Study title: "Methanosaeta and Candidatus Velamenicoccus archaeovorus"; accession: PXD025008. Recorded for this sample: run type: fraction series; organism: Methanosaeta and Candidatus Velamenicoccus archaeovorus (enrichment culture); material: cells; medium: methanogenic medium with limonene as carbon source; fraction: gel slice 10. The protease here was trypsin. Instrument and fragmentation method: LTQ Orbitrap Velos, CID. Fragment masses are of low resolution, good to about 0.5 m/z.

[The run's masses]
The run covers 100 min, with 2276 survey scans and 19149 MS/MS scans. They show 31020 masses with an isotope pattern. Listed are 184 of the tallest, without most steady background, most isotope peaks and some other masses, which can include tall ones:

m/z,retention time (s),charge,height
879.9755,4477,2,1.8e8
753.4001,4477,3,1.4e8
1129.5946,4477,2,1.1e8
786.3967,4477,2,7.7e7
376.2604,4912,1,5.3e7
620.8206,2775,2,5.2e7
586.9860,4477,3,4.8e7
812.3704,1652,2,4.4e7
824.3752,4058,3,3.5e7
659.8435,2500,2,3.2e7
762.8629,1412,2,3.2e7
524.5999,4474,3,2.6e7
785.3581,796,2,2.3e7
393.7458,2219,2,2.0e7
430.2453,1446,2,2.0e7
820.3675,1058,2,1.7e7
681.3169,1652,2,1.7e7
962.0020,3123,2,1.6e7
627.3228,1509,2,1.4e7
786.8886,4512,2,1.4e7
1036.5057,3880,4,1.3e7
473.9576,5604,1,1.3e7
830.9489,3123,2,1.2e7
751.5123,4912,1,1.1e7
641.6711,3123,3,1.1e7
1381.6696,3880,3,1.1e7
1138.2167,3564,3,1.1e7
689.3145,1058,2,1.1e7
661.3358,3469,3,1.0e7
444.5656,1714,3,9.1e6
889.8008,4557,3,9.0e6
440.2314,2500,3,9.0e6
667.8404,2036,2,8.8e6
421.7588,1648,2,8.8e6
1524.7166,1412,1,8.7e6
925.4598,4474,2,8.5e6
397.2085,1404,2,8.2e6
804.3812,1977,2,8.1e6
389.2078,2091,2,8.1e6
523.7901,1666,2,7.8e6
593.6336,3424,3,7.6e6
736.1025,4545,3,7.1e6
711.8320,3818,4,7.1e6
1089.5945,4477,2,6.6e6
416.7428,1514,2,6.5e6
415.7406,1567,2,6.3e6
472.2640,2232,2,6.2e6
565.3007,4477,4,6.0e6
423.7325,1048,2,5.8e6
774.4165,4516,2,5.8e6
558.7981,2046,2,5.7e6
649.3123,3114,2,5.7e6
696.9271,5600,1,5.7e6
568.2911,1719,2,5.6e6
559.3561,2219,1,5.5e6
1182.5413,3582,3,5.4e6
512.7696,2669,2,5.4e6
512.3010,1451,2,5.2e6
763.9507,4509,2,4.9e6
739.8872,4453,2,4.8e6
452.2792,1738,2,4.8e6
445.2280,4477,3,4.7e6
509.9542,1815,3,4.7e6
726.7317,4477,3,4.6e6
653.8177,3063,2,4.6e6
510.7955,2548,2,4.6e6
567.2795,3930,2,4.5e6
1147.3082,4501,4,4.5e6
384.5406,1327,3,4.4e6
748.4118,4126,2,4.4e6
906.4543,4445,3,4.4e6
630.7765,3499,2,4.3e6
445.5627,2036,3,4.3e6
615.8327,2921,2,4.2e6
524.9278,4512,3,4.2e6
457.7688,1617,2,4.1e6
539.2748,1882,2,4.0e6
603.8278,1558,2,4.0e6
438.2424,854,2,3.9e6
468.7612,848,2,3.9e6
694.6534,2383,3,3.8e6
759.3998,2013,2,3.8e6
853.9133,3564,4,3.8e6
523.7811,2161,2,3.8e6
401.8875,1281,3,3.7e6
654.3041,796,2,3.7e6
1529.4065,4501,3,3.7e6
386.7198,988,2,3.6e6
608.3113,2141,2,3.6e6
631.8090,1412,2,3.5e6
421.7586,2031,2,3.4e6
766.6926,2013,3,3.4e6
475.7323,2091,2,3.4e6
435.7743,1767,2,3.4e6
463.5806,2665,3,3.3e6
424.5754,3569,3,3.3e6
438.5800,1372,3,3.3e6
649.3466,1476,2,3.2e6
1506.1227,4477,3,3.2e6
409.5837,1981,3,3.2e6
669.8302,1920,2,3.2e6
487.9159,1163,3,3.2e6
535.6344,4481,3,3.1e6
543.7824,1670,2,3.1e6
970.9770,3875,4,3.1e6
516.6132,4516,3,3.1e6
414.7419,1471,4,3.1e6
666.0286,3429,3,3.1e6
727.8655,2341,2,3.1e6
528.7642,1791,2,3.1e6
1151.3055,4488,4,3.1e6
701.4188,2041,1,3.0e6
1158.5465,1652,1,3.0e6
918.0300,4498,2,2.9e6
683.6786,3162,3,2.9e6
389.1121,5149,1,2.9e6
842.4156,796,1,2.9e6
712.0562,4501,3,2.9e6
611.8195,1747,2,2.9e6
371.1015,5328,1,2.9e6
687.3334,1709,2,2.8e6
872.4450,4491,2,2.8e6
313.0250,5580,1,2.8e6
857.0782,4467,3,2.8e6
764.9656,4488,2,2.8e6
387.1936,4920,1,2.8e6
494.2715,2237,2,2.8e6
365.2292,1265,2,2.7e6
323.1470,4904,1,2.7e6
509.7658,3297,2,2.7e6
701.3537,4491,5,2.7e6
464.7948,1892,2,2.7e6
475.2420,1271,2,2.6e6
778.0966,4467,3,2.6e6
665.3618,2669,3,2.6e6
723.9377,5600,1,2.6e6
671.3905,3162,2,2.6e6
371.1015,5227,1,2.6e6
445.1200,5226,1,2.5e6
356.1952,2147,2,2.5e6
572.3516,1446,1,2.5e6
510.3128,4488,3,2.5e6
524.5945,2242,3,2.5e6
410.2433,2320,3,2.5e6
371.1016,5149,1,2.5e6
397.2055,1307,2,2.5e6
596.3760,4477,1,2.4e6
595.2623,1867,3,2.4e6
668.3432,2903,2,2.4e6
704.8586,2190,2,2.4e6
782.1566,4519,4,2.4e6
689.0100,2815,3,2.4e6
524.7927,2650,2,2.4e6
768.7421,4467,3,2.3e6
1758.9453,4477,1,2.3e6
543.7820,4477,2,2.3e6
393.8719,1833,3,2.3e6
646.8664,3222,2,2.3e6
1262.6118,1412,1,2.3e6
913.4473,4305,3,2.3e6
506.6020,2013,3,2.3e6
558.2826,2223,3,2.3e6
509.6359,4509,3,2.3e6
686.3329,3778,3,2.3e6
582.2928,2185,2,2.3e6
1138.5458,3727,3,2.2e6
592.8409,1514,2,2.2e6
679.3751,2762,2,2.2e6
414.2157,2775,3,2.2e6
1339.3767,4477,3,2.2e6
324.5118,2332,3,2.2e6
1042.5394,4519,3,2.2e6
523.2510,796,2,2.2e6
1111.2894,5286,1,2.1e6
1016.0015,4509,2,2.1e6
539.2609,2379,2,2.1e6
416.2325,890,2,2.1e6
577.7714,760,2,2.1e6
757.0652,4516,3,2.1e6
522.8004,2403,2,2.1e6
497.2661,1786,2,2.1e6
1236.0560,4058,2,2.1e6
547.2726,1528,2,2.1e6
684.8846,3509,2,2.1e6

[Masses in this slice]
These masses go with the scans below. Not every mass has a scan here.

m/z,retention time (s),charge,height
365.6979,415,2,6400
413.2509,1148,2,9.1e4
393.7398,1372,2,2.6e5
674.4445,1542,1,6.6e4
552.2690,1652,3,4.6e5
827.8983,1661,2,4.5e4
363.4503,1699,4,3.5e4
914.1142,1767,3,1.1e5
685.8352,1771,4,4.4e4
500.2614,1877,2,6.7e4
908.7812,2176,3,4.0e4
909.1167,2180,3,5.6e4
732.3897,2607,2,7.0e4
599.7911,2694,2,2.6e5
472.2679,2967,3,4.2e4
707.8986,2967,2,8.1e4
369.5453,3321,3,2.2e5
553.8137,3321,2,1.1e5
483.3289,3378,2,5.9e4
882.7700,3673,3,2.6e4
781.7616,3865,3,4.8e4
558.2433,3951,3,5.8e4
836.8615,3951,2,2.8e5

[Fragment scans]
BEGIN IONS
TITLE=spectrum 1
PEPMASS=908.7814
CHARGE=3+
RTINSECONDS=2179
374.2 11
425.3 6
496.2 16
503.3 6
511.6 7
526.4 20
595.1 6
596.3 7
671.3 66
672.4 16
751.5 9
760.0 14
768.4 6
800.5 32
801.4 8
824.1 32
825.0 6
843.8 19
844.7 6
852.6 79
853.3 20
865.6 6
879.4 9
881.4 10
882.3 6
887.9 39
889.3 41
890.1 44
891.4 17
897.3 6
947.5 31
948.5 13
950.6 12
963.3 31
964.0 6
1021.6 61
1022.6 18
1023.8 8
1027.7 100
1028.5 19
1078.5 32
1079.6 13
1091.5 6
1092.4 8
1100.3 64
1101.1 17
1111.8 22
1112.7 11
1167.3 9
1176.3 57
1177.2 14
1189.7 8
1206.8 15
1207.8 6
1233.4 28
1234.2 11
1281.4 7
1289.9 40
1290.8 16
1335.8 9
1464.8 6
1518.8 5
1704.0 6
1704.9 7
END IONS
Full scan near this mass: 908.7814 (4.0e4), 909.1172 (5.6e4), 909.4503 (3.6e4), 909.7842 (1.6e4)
Peak identities: [(374.2, "y3"), (503.3, "y4"), (511.6, "b10++"), (526.4, "b5"), (671.3, "y6"), (672.4, "y6 isotope"), (751.5, "b7"), (760.0, "b15++"), (768.4, "y13++"), (800.5, "y7"), (801.4, "y7 isotope"), (824.1, "b16++"), (852.6, "y15++"), (887.9, "y16++"), (889.3, "b17++"), (947.5, "y8"), (948.5, "y8 isotope"), (950.6, "b9"), (963.3, "b18++"), (1021.6, "b10"), (1022.6, "b10 isotope"), (1027.7, "b19++"), (1078.5, "y9"), (1079.6, "y9 isotope"), (1100.3, "y20++"), (1111.8, "b21++"), (1167.3, "b22-H2O++"), (1176.3, "b22++"), (1189.7, "b12"), (1206.8, "y10"), (1207.8, "y10 isotope"), (1233.4, "b23++"), (1289.9, "b24++"), (1335.8, "y11"), (1464.8, "y12"), (1518.8, "b15"), (1704.0, "y15"), (1704.9, "y15 isotope")]
Ranking:
* KVAQVPQQAAPAAEEQMM[Oxidation]EPAENLK (0.98)

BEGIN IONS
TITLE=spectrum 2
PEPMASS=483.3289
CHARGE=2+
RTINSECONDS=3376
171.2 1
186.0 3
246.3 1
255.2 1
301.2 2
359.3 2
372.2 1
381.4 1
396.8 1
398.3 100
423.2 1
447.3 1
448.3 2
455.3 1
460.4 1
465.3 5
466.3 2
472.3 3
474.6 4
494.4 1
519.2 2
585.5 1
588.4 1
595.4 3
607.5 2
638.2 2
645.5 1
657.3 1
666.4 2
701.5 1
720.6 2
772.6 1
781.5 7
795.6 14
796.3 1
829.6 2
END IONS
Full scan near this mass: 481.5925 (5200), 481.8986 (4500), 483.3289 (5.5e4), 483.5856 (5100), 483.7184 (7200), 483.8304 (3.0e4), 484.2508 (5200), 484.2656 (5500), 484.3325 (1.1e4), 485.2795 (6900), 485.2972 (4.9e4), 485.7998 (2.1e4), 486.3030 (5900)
Peak identities: [(359.3, "y3"), (398.3, "y7++"), (472.3, "y4"), (474.6, "precursor-H2O++"), (607.5, "b6"), (720.6, "b7"), (795.6, "y7")]
Ranking:
* AVPLLLIAR (0.95)

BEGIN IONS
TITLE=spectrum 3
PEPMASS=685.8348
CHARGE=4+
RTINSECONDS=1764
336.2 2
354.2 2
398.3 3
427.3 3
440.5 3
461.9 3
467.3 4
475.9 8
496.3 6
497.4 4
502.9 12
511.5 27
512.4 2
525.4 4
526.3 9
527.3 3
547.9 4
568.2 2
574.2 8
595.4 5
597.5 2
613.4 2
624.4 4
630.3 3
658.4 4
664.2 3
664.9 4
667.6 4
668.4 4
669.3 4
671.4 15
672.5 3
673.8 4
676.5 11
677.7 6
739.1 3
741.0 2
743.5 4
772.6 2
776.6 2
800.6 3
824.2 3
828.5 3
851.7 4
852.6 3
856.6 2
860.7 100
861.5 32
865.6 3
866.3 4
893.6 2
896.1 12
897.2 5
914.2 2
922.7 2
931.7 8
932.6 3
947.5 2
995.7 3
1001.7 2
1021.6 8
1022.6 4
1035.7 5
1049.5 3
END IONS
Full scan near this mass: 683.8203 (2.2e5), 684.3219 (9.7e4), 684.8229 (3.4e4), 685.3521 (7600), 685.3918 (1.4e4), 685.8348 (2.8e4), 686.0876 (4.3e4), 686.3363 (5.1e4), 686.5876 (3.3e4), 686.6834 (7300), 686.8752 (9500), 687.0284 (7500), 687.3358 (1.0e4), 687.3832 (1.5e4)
Relative to scan 1, the neutral mass is about 15.99 Da heavier. Recurring here: scan 1's b5, b10, b10++, y6 and y8. Moved by the same mass, divided by the ion's charge: that scan's y15++ to 860.7, y16++ to 896.1.
Peak identities: [(427.3, "b4"), (475.9, "b9++"), (511.5, "b10++"), (526.3, "b5"), (527.3, "b5 isotope"), (671.4, "y6"), (672.5, "y6 isotope"), (676.5, "y11++"), (860.7, "y15++"), (896.1, "y16++"), (947.5, "y8"), (1021.6, "b10"), (1022.6, "b10 isotope")]
Ranking:
* KVAQVPQQAAPAAEEQM[Oxidation]M[Oxidation]EPAENLK (0.99)

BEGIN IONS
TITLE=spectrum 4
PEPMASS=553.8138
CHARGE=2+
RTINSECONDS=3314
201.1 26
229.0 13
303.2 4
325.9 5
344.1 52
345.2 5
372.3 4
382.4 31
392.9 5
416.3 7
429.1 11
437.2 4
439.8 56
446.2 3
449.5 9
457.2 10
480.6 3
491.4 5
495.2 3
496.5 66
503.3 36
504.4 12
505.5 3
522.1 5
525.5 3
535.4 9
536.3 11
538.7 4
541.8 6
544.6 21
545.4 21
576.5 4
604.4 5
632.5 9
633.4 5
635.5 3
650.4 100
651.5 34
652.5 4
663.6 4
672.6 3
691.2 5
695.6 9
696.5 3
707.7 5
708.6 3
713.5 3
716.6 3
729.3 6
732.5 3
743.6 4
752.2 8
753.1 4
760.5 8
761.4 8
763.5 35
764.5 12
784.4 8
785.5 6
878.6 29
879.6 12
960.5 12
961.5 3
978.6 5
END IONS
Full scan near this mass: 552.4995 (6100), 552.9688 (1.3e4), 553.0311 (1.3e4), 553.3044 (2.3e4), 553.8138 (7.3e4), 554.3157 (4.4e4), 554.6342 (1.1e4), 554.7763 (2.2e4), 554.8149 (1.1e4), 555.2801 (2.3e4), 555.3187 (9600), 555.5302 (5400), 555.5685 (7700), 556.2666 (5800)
Peak identities: [(201.1, "a2"), (229.0, "b2"), (303.2, "y2"), (344.1, "b3"), (382.4, "y6++"), (416.3, "y3"), (439.8, "y7++"), (457.2, "b4"), (496.5, "y8++"), (503.3, "y4"), (504.4, "y4 isotope"), (544.6, "precursor-H2O++"), (604.4, "b5"), (632.5, "y5-H2O"), (650.4, "y5"), (651.5, "y5 isotope"), (763.5, "y6"), (764.5, "y6 isotope"), (878.6, "y7"), (879.6, "y7 isotope"), (960.5, "b8"), (961.5, "b8 isotope")]
Ranking:
* DLDIFSLRK (0.99)

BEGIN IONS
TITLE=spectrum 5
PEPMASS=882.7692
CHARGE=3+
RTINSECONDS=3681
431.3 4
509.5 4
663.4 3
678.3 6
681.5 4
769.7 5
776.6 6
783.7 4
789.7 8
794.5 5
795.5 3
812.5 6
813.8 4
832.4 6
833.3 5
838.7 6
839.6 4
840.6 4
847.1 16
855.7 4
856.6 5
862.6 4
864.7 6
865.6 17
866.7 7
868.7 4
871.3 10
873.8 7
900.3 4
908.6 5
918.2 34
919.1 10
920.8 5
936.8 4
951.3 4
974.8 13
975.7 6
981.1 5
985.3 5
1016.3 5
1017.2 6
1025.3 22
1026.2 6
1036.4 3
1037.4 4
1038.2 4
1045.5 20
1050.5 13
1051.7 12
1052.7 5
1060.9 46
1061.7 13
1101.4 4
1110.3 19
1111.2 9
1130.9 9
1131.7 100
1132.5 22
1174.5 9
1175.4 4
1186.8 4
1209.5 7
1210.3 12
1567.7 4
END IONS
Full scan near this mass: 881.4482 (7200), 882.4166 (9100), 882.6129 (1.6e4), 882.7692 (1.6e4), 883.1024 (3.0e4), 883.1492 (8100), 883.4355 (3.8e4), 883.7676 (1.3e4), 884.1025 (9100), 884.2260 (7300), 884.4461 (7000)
Peak identities: [(794.5, "b8-H2O"), (795.5, "b8-H2O isotope"), (812.5, "b8"), (847.1, "y16++"), (865.6, "b9-H2O"), (866.7, "b9-H2O isotope"), (871.3, "b18++"), (918.2, "y18++"), (974.8, "y19++"), (1025.3, "y20++"), (1050.5, "y10"), (1060.9, "y21++"), (1110.3, "y22++"), (1174.5, "y23++")]
Ranking:
* EVAQVATIAAN[Deamidated]GDNKIGSDIAEAMEK (0.70)
* EVAQVATIAANGDN[Deamidated]KIGSDIAEAMEK (0.15)
Localization is not certain.

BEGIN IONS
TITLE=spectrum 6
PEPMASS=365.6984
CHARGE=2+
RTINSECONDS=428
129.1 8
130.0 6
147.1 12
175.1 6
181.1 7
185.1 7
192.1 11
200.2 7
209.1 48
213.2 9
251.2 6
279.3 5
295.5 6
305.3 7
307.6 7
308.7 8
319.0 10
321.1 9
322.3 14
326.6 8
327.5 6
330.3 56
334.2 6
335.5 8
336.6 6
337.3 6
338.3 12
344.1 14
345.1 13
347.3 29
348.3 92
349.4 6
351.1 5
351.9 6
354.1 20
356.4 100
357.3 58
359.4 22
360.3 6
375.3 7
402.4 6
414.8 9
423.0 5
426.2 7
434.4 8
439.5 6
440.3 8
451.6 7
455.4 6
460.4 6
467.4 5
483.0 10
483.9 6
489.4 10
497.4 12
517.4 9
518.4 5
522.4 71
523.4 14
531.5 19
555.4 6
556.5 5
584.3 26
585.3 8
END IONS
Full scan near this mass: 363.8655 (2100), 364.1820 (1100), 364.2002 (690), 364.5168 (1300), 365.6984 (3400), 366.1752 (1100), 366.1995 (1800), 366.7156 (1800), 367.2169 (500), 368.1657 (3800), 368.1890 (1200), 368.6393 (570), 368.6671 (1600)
Peak identities: no ion series assigned
Ranking: none found

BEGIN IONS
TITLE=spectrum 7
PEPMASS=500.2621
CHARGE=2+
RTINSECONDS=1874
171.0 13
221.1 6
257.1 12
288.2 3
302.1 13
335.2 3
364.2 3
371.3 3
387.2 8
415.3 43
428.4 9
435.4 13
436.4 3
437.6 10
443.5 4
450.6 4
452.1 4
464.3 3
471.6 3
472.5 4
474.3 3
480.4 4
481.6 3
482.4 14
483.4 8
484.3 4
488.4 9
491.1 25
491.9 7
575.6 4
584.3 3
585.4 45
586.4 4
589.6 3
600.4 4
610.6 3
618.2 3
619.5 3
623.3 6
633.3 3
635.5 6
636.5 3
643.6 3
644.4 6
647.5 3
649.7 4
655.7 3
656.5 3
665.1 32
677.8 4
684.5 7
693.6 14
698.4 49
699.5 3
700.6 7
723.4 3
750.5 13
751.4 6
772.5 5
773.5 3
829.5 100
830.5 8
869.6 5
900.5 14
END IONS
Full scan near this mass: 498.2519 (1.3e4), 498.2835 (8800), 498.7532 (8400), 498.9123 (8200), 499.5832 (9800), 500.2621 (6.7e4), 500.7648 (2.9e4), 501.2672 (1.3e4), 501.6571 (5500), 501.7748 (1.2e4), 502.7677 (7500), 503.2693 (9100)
Peak identities: [(171.0, "b2"), (302.1, "b3"), (335.2, "y3"), (387.2, "a4"), (415.3, "b4"), (474.3, "a5"), (480.4, "y4-H2O"), (491.1, "precursor-H2O++"), (585.4, "y5"), (586.4, "y5 isotope"), (698.4, "y6"), (699.5, "y6 isotope"), (829.5, "y7"), (830.5, "y7 isotope"), (900.5, "y8")]
Ranking:
* VAMLSYSTK (0.99)

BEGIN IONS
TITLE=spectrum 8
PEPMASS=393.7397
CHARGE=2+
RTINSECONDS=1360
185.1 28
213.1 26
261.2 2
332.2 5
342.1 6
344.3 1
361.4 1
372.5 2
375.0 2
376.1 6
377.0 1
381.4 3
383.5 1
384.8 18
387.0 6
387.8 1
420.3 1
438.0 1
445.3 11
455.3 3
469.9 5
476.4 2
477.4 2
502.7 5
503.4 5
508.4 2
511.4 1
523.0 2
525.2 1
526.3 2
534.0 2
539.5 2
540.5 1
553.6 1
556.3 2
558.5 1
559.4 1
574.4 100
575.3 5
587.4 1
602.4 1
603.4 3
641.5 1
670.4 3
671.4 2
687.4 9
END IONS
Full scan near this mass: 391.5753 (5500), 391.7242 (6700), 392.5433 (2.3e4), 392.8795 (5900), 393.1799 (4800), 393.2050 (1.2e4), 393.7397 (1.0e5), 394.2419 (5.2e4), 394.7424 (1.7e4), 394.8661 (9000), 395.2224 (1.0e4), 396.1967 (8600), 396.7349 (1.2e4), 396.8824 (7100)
Peak identities: [(185.1, "a2"), (213.1, "b2"), (332.2, "y3"), (342.1, "b3"), (384.8, "precursor-H2O++"), (445.3, "y4"), (455.3, "b4"), (508.4, "b5-H2O"), (574.4, "y5"), (575.3, "y5 isotope"), (670.4, "y6-NH3"), (671.4, "y6-NH3 isotope"), (687.4, "y6")]
Ranking:
* VLELANK (0.55)
* IVELAGGK (0.30)
Another sequence also explains some of the peaks.

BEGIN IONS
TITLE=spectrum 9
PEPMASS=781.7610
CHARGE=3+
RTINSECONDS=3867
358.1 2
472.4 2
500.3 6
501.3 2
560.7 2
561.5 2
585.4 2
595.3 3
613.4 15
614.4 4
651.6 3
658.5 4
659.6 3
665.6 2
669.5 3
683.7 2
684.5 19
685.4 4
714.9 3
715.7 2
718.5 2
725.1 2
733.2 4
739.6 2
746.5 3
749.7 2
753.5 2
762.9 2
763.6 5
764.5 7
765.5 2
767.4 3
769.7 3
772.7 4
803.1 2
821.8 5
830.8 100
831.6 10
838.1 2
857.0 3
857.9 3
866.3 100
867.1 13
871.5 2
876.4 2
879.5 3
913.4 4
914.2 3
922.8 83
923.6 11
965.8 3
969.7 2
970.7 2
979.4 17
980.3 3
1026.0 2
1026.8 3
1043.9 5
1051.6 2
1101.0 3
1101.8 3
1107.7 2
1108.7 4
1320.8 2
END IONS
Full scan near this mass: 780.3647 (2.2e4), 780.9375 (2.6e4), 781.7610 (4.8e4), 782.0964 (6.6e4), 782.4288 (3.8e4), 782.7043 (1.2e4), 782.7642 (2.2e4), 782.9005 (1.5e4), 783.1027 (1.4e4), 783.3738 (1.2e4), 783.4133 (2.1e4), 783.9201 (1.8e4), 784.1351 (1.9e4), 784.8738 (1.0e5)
Peak identities: [(500.3, "b5"), (501.3, "b5 isotope"), (595.3, "b6-H2O"), (613.4, "b6"), (614.4, "b6 isotope"), (669.5, "y7"), (684.5, "b7"), (685.4, "b7 isotope"), (725.1, "y14++"), (830.8, "y16++"), (838.1, "b16++"), (866.3, "y17++"), (879.5, "y9"), (922.8, "y18++"), (979.4, "y19++"), (1043.9, "y20++")]
Ranking:
* AADELLAPNFALHTPLPSAPGIK (0.99)

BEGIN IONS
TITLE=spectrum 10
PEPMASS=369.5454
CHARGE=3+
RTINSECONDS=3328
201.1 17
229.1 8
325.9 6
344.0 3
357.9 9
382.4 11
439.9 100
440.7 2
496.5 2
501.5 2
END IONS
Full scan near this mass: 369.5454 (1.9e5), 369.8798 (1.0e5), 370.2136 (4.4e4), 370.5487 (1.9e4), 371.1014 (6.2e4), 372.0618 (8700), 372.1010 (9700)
The same neutral mass as scan 4, in a different charge state and at about the same time. Recurring here: scan 4's b3, y6++ and y7++.
Peak identities: [(201.1, "a2"), (229.1, "b2 or b4++"), (325.9, "y5++"), (344.0, "b3"), (382.4, "y6++"), (439.9, "y7++")]
Ranking:
* DLDIFSLRK (0.99)

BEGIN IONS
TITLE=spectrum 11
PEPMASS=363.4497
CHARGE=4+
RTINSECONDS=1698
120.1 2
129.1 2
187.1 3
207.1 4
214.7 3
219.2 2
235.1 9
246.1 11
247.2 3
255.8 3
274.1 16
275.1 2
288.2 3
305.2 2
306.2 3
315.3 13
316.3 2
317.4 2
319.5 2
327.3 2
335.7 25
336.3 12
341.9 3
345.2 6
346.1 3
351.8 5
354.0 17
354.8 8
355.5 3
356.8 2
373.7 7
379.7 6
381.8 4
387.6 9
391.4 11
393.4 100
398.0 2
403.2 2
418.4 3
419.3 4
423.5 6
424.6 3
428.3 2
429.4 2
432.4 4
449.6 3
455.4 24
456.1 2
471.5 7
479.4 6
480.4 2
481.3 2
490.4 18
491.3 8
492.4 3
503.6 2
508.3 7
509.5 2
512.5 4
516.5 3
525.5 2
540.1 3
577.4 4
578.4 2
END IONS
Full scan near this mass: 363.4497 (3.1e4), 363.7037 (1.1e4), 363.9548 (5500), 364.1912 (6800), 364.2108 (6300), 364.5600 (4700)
Peak identities: [(246.1, "a2"), (274.1, "b2"), (315.3, "y3"), (335.7, "y6++"), (391.4, "b7++"), (393.4, "y7++"), (428.3, "y4"), (455.4, "y12+++")]
Ranking:
* SWVHGVN[Deamidated]NKLPAK (0.80)
* SWVHGVNN[Deamidated]KLPAK (0.20)
Localization is not certain.

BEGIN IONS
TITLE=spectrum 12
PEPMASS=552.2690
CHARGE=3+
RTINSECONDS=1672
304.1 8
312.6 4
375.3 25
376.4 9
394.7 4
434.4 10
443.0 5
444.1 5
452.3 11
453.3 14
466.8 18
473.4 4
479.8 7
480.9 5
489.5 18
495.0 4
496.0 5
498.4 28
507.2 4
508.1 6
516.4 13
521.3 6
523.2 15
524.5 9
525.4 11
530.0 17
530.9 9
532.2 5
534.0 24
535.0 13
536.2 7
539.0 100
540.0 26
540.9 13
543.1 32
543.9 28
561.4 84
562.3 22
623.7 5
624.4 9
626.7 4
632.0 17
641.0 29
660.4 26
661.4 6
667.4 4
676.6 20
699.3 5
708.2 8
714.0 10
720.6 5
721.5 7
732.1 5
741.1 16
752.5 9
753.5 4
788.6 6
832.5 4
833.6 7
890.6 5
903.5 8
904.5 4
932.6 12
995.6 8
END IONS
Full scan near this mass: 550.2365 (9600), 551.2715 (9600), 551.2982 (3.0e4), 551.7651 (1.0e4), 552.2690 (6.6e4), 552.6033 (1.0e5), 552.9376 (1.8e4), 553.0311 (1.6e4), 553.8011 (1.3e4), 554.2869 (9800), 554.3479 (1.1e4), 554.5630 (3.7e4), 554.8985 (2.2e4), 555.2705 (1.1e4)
Peak identities: [(304.1, "y2"), (375.3, "y3"), (376.4, "y3 isotope"), (434.4, "b8++"), (452.3, "y7++"), (489.5, "b9-H2O++"), (498.4, "b9++"), (516.4, "y8++"), (523.2, "b5"), (539.0, "b10-H2O++"), (561.4, "y4"), (562.3, "y4 isotope"), (624.4, "b6"), (632.0, "b11-H2O++"), (641.0, "b11++"), (660.4, "y5"), (661.4, "y5 isotope"), (676.6, "b12++"), (741.1, "b13++"), (752.5, "b7"), (753.5, "b7 isotope"), (788.6, "y6"), (903.5, "y7"), (904.5, "y7 isotope"), (995.6, "b9")]
Ranking:
* HQGTVTQDQVWAER (0.99)

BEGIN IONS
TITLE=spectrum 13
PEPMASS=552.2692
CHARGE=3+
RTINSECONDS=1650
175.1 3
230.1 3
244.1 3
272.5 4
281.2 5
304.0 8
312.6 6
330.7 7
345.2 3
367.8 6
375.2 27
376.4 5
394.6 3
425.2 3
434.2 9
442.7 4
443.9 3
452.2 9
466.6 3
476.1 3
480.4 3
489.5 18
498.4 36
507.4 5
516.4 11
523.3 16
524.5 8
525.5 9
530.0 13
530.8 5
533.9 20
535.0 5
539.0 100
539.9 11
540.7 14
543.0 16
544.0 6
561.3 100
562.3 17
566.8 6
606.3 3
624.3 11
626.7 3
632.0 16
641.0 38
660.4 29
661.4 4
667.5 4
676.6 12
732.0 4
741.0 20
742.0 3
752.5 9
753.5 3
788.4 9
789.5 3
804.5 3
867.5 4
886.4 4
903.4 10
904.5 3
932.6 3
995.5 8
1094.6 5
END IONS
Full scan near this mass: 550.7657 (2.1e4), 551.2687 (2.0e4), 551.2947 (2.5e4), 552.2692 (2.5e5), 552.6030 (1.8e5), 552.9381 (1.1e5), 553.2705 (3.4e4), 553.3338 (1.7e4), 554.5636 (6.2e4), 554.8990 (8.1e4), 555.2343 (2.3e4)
Same precursor as scan 12 and at about the same time. The peaks in common include scan 12's y2, y3, y4, y5, y6, y7, y7++ and y8++.
Peak identities: [(175.1, "y1"), (281.2, "y4++"), (304.0, "y2"), (312.6, "b6++"), (330.7, "y5++"), (375.2, "y3"), (425.2, "b8-H2O++"), (434.2, "b8++"), (452.2, "y7++"), (489.5, "b9-H2O++"), (498.4, "b9++"), (516.4, "y8++"), (523.3, "b5"), (539.0, "b10-H2O++"), (561.3, "y4"), (562.3, "y4 isotope"), (566.8, "y9++"), (606.3, "b6-H2O"), (624.3, "b6"), (632.0, "b11-H2O++"), (641.0, "b11++"), (660.4, "y5"), (661.4, "y5 isotope"), (676.6, "b12++"), (741.0, "b13++"), (788.4, "y6"), (789.5, "y6 isotope"), (867.5, "b8"), (886.4, "y7-NH3"), (903.4, "y7"), (904.5, "y7 isotope"), (995.5, "b9"), (1094.6, "b10")]
Ranking:
* HQGTVTQDQVWAER (0.99)

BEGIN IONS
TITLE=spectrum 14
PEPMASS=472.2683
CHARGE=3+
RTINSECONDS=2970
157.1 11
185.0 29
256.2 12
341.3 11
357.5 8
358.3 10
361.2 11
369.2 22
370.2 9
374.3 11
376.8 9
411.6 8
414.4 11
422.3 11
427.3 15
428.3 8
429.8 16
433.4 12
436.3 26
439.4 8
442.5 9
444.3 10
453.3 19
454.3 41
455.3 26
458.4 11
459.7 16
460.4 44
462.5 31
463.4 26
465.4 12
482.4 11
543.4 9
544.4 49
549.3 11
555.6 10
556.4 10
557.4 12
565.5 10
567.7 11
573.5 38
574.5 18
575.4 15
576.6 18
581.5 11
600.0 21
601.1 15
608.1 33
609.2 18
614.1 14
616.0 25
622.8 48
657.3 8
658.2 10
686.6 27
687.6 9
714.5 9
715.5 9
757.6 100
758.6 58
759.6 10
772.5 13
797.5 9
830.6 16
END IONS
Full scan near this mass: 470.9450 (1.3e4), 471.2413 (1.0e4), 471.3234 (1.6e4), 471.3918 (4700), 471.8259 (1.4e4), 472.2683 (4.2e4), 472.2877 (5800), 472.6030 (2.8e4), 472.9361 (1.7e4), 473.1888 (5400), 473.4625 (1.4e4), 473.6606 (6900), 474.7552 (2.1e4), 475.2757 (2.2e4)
Peak identities: [(369.2, "b4-H2O"), (374.3, "y3"), (429.8, "y8++"), (436.3, "b9++"), (544.4, "y5"), (557.4, "b6"), (565.5, "y11++"), (622.8, "y12++"), (658.2, "b7"), (757.6, "y7"), (758.6, "y7 isotope"), (772.5, "b8")]
Ranking:
* GIDTAVTNVGLLNK (0.99)

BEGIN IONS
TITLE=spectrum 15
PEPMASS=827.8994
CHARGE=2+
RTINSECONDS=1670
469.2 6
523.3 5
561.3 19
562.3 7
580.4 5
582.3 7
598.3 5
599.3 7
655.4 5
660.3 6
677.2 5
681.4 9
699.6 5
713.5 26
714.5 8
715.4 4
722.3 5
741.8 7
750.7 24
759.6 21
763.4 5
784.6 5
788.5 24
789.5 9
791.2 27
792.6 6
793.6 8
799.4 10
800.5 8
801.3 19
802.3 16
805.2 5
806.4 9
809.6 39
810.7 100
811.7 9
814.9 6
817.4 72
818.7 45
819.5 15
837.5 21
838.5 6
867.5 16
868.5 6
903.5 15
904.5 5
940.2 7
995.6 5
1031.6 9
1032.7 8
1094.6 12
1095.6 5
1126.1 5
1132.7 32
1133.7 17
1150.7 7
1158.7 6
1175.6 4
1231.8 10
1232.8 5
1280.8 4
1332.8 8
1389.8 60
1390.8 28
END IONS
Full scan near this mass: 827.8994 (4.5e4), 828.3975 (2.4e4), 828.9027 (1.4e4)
The same neutral mass as scan 12, at another charge and at about the same time. Recurring here: scan 12's b5, b9, y4, y5, y6 and y7.
Peak identities: [(523.3, "b5"), (561.3, "y4"), (562.3, "y4 isotope"), (660.3, "y5"), (750.7, "y13-H2O++"), (759.6, "y13++"), (788.5, "y6"), (789.5, "y6 isotope"), (818.7, "precursor-H2O++"), (867.5, "b8"), (868.5, "b8 isotope"), (903.5, "y7"), (904.5, "y7 isotope"), (995.6, "b9"), (1031.6, "y8"), (1094.6, "b10"), (1095.6, "b10 isotope"), (1132.7, "y9"), (1133.7, "y9 isotope"), (1231.8, "y10"), (1232.8, "y10 isotope"), (1332.8, "y11"), (1389.8, "y12"), (1390.8, "y12 isotope")]
Ranking:
* HQGTVTQDQVWAER (0.99)

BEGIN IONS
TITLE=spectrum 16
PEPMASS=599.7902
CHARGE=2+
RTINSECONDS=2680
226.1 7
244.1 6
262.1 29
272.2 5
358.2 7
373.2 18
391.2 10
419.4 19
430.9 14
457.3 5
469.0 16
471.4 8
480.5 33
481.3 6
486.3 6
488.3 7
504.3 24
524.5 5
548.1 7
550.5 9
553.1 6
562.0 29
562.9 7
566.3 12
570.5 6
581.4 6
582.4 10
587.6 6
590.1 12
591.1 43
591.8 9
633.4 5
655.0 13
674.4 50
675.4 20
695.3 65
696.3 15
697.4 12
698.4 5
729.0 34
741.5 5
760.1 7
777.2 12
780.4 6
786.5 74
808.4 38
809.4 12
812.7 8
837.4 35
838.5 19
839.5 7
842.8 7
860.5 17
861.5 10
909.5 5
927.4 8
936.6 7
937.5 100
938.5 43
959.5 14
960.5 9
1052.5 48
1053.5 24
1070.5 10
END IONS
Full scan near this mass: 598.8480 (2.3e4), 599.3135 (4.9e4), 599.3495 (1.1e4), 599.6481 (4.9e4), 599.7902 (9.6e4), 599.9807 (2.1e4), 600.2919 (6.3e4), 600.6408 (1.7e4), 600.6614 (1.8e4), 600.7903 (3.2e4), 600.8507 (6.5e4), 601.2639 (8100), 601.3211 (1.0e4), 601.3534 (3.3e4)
Peak identities: [(262.1, "y2"), (272.2, "b2"), (373.2, "y3-H2O"), (391.2, "y3 or a3"), (486.3, "y4-H2O"), (504.3, "y4"), (566.3, "b4"), (591.1, "precursor-H2O++"), (633.4, "y5"), (695.3, "b5"), (696.3, "b5 isotope"), (808.4, "b6"), (809.4, "b6 isotope"), (927.4, "y7"), (937.5, "b7"), (938.5, "b7 isotope"), (1052.5, "b8"), (1053.5, "b8 isotope")]
Ranking:
* RDFFEIEDK (0.99)

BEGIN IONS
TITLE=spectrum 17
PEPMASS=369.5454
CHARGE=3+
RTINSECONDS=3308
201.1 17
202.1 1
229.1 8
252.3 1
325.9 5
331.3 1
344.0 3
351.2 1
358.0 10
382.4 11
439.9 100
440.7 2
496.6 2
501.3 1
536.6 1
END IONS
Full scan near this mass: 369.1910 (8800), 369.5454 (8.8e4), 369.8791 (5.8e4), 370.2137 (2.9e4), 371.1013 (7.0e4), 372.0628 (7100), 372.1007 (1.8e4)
The same precursor as scan 10 and at about the same time. Recurring here: scan 10's b3, y6++ and y7++.
Peak identities: [(201.1, "a2"), (344.0, "b3"), (382.4, "y6++"), (439.9, "y7++"), (496.6, "y8++")]
Ranking:
* DLDIFSLRK (0.99)

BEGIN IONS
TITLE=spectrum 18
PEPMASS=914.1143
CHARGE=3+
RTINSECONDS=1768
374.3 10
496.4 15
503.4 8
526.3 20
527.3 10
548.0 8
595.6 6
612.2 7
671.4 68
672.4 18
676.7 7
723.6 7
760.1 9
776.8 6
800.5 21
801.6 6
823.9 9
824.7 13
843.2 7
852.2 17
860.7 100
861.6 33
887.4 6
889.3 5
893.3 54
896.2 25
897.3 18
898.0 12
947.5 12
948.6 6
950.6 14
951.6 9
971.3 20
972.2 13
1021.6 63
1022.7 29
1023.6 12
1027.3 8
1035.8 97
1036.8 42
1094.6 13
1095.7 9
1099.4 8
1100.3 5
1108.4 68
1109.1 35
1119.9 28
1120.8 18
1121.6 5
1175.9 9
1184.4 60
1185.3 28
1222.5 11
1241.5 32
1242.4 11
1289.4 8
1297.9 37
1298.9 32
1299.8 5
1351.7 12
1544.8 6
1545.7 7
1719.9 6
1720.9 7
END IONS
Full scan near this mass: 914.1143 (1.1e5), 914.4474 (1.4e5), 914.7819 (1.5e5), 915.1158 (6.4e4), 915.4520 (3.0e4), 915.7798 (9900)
The same neutral mass as scan 3, at another charge and at about the same time. Recurring here: that scan's b5, b10, y6, y8, y11++, y15++ and y16++.
Peak identities: [(374.3, "y3"), (503.4, "y4"), (526.3, "b5"), (548.0, "y9++"), (595.6, "b12++"), (612.2, "y10++"), (671.4, "y6"), (672.4, "y6 isotope"), (676.7, "y11++"), (723.6, "a7"), (760.1, "b15++"), (776.8, "y13++"), (800.5, "y7"), (801.6, "y7 isotope"), (823.9, "b16++"), (860.7, "y15++"), (896.2, "y16++"), (947.5, "y8"), (948.6, "y8 isotope"), (950.6, "b9"), (951.6, "b9 isotope"), (971.3, "b18++"), (1021.6, "b10"), (1022.7, "b10 isotope"), (1035.8, "b19++"), (1094.6, "y9"), (1095.7, "y9 isotope"), (1108.4, "y20++"), (1119.9, "b21++"), (1184.4, "b22++"), (1222.5, "y10"), (1241.5, "b23++"), (1297.9, "b24++"), (1351.7, "y11"), (1719.9, "y15"), (1720.9, "y15 isotope")]
Ranking:
* KVAQVPQQAAPAAEEQM[Oxidation]M[Oxidation]EPAENLK (0.99)

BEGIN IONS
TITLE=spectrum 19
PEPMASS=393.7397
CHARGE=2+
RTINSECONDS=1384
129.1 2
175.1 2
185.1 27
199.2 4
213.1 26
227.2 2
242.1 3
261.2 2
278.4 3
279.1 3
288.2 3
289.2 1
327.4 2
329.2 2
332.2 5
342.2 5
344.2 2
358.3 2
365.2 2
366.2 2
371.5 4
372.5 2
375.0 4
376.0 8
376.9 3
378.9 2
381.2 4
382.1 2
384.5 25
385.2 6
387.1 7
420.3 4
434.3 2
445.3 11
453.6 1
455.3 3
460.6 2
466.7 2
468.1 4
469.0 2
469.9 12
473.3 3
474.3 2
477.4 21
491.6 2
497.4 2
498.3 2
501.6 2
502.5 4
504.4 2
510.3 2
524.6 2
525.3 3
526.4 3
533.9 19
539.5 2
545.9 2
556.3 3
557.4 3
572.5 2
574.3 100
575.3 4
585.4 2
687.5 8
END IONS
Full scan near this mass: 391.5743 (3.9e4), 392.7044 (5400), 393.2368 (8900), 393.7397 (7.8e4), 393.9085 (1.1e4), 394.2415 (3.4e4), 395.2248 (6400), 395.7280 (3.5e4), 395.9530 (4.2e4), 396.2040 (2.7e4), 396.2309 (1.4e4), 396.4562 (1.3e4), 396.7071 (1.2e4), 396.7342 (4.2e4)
Peak identities: [(185.1, "a2"), (213.1, "b2"), (332.2, "y3"), (342.2, "b3"), (384.5, "precursor-H2O++"), (445.3, "y4"), (455.3, "b4"), (556.3, "y5-H2O"), (557.4, "y5-NH3"), (574.3, "y5"), (575.3, "y5 isotope"), (687.5, "y6")]
Ranking:
* VLELANK (0.45)
* IVELAGGK (0.35)
Another sequence also explains some of the peaks.

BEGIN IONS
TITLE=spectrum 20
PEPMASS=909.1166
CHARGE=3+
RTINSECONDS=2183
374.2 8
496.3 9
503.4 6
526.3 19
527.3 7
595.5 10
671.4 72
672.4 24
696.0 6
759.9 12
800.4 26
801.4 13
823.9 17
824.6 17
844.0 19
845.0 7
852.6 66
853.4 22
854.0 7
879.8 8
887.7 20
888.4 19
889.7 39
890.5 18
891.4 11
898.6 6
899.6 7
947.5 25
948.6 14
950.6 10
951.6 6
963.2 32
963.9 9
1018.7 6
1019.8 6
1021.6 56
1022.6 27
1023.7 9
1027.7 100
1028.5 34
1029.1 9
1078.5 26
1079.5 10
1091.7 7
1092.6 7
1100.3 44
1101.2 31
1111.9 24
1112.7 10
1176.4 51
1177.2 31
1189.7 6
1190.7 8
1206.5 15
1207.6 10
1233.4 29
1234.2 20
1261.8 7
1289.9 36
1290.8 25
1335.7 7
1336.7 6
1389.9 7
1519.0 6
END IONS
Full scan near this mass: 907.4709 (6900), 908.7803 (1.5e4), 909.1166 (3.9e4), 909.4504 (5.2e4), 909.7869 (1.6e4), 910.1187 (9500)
Peak identities: [(374.2, "y3"), (503.4, "y4"), (526.3, "b5"), (527.3, "b5 isotope"), (595.5, "b12++"), (671.4, "y6"), (672.4, "y6 isotope"), (800.4, "y7"), (801.4, "y7 isotope"), (823.9, "b16++"), (852.6, "y15++"), (887.7, "y16++"), (889.7, "b17++"), (947.5, "y8"), (948.6, "y8 isotope"), (950.6, "b9"), (951.6, "b9 isotope"), (963.2, "b18++"), (1018.7, "b19-H2O++"), (1021.6, "b10"), (1022.6, "b10 isotope"), (1027.7, "b19++"), (1078.5, "y9"), (1079.5, "y9 isotope"), (1100.3, "y20++"), (1111.9, "b21++"), (1176.4, "b22++"), (1189.7, "b12"), (1206.5, "y10"), (1207.6, "y10 isotope"), (1233.4, "b23++"), (1289.9, "b24++"), (1335.7, "y11"), (1336.7, "y11 isotope"), (1389.9, "b14"), (1519.0, "b15")]
Ranking:
* KVAQVPQQAAPAAEEQMM[Oxidation]EPAENLK at M+1 (0.98)

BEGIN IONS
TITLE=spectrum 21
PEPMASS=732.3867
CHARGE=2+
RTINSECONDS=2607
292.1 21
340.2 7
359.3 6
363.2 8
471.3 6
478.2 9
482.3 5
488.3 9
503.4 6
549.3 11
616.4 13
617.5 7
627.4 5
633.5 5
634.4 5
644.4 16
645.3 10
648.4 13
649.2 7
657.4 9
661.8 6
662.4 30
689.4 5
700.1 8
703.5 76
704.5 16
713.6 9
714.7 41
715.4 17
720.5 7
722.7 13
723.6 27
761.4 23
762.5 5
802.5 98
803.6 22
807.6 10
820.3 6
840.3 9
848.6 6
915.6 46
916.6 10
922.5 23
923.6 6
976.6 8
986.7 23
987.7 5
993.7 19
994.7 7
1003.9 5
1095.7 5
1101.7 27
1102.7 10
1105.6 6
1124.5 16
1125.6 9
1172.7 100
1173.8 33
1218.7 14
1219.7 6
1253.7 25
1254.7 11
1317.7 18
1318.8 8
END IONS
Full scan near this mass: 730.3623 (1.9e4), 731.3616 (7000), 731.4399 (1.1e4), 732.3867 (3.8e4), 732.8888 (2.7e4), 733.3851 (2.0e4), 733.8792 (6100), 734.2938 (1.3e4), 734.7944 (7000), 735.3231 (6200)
Peak identities: [(292.1, "b2"), (359.3, "y3"), (363.2, "b3"), (471.3, "y4-NH3"), (478.2, "b4"), (488.3, "y4"), (549.3, "b5"), (616.4, "y5"), (644.4, "b6-H2O"), (662.4, "b6"), (703.5, "y6"), (704.5, "y6 isotope"), (723.6, "precursor-H2O++"), (761.4, "b7"), (762.5, "b7 isotope"), (802.5, "y7"), (803.6, "y7 isotope"), (848.6, "b8"), (915.6, "y8"), (916.6, "y8 isotope"), (976.6, "b9"), (986.7, "y9"), (987.7, "y9 isotope"), (1101.7, "y10"), (1102.7, "y10 isotope"), (1105.6, "b10"), (1172.7, "y11"), (1173.8, "y11 isotope"), (1218.7, "b11"), (1219.7, "b11 isotope"), (1317.7, "b12"), (1318.8, "b12 isotope")]
Ranking:
* YQADAIVSQEIVK (0.99)

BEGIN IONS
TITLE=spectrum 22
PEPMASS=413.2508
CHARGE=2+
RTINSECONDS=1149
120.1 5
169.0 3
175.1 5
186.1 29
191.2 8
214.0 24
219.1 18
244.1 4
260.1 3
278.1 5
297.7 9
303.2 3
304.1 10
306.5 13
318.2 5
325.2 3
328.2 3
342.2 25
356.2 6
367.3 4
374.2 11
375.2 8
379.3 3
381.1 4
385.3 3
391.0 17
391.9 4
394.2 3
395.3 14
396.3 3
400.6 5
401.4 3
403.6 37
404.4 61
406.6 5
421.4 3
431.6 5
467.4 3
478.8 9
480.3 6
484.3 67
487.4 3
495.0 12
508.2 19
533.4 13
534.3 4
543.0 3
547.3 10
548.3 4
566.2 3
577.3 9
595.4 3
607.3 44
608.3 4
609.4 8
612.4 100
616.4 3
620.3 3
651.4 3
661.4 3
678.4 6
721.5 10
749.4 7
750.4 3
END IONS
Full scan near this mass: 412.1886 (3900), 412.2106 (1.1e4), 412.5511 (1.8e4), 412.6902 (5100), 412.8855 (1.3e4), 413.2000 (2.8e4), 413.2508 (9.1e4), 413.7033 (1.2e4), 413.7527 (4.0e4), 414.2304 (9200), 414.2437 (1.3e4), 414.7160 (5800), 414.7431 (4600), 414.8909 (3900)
Peak identities: [(175.1, "y1"), (186.1, "a2"), (214.0, "b2"), (325.2, "b3-NH3"), (342.2, "b3"), (404.4, "precursor-H2O++"), (467.4, "y4-NH3"), (484.3, "y4"), (595.4, "y5-NH3"), (612.4, "y5"), (651.4, "b6")]
Ranking:
* NVQPVLR (0.55)

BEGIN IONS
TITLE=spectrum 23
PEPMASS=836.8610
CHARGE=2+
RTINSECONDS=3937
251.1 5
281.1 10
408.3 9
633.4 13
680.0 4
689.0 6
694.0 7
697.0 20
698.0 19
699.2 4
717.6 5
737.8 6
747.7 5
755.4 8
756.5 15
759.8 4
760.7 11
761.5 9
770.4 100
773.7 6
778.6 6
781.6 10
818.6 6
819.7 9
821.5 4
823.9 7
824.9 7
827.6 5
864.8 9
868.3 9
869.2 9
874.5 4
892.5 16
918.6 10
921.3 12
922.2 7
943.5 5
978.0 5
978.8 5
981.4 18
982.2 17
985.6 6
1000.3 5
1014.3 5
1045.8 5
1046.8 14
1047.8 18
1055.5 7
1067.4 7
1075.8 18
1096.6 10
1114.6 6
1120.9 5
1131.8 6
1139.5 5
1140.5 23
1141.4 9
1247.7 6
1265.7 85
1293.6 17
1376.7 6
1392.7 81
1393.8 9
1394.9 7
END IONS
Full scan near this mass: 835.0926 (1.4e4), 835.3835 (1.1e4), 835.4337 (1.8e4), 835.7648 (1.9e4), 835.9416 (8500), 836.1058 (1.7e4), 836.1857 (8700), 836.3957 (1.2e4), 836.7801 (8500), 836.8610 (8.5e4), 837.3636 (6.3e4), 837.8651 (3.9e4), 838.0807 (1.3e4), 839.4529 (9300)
Peak identities: [(251.1, "a2"), (281.1, "y2"), (408.3, "b3"), (633.4, "y10++"), (697.0, "b11++"), (755.4, "y6"), (770.4, "b12++ or y12-H2O++"), (781.6, "b6"), (874.5, "y7-H2O"), (892.5, "y7"), (918.6, "b7"), (1055.5, "y8"), (1247.7, "y10-H2O"), (1265.7, "y10"), (1293.6, "b10"), (1376.7, "y11-H2O"), (1392.7, "b11"), (1393.8, "b11 isotope")]
Ranking:
* DYEPLYHPDYVFD (0.99)

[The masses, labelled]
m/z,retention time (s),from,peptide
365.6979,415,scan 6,no label
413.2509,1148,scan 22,NVQPVLR (uncertain)
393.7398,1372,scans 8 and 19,VLELANK (uncertain)
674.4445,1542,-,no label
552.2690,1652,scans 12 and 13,HQGTVTQDQVWAER
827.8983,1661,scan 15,HQGTVTQDQVWAER
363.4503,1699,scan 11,SWVHGVN[Deamidated]NKLPAK (site uncertain)
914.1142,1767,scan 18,KVAQVPQQAAPAAEEQM[Oxidation]M[Oxidation]EPAENLK
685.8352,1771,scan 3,KVAQVPQQAAPAAEEQM[Oxidation]M[Oxidation]EPAENLK
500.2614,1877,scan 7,VAMLSYSTK
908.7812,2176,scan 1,KVAQVPQQAAPAAEEQMM[Oxidation]EPAENLK
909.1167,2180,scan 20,KVAQVPQQAAPAAEEQMM[Oxidation]EPAENLK at M+1
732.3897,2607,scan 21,YQADAIVSQEIVK
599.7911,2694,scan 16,RDFFEIEDK
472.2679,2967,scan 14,GIDTAVTNVGLLNK
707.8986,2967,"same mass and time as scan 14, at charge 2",GIDTAVTNVGLLNK
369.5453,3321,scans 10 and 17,DLDIFSLRK
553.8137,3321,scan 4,DLDIFSLRK
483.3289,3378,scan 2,AVPLLLIAR
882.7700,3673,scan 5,EVAQVATIAAN[Deamidated]GDNKIGSDIAEAMEK (site uncertain)
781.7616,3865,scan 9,AADELLAPNFALHTPLPSAPGIK
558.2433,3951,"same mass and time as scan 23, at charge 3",DYEPLYHPDYVFD
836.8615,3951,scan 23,DYEPLYHPDYVFD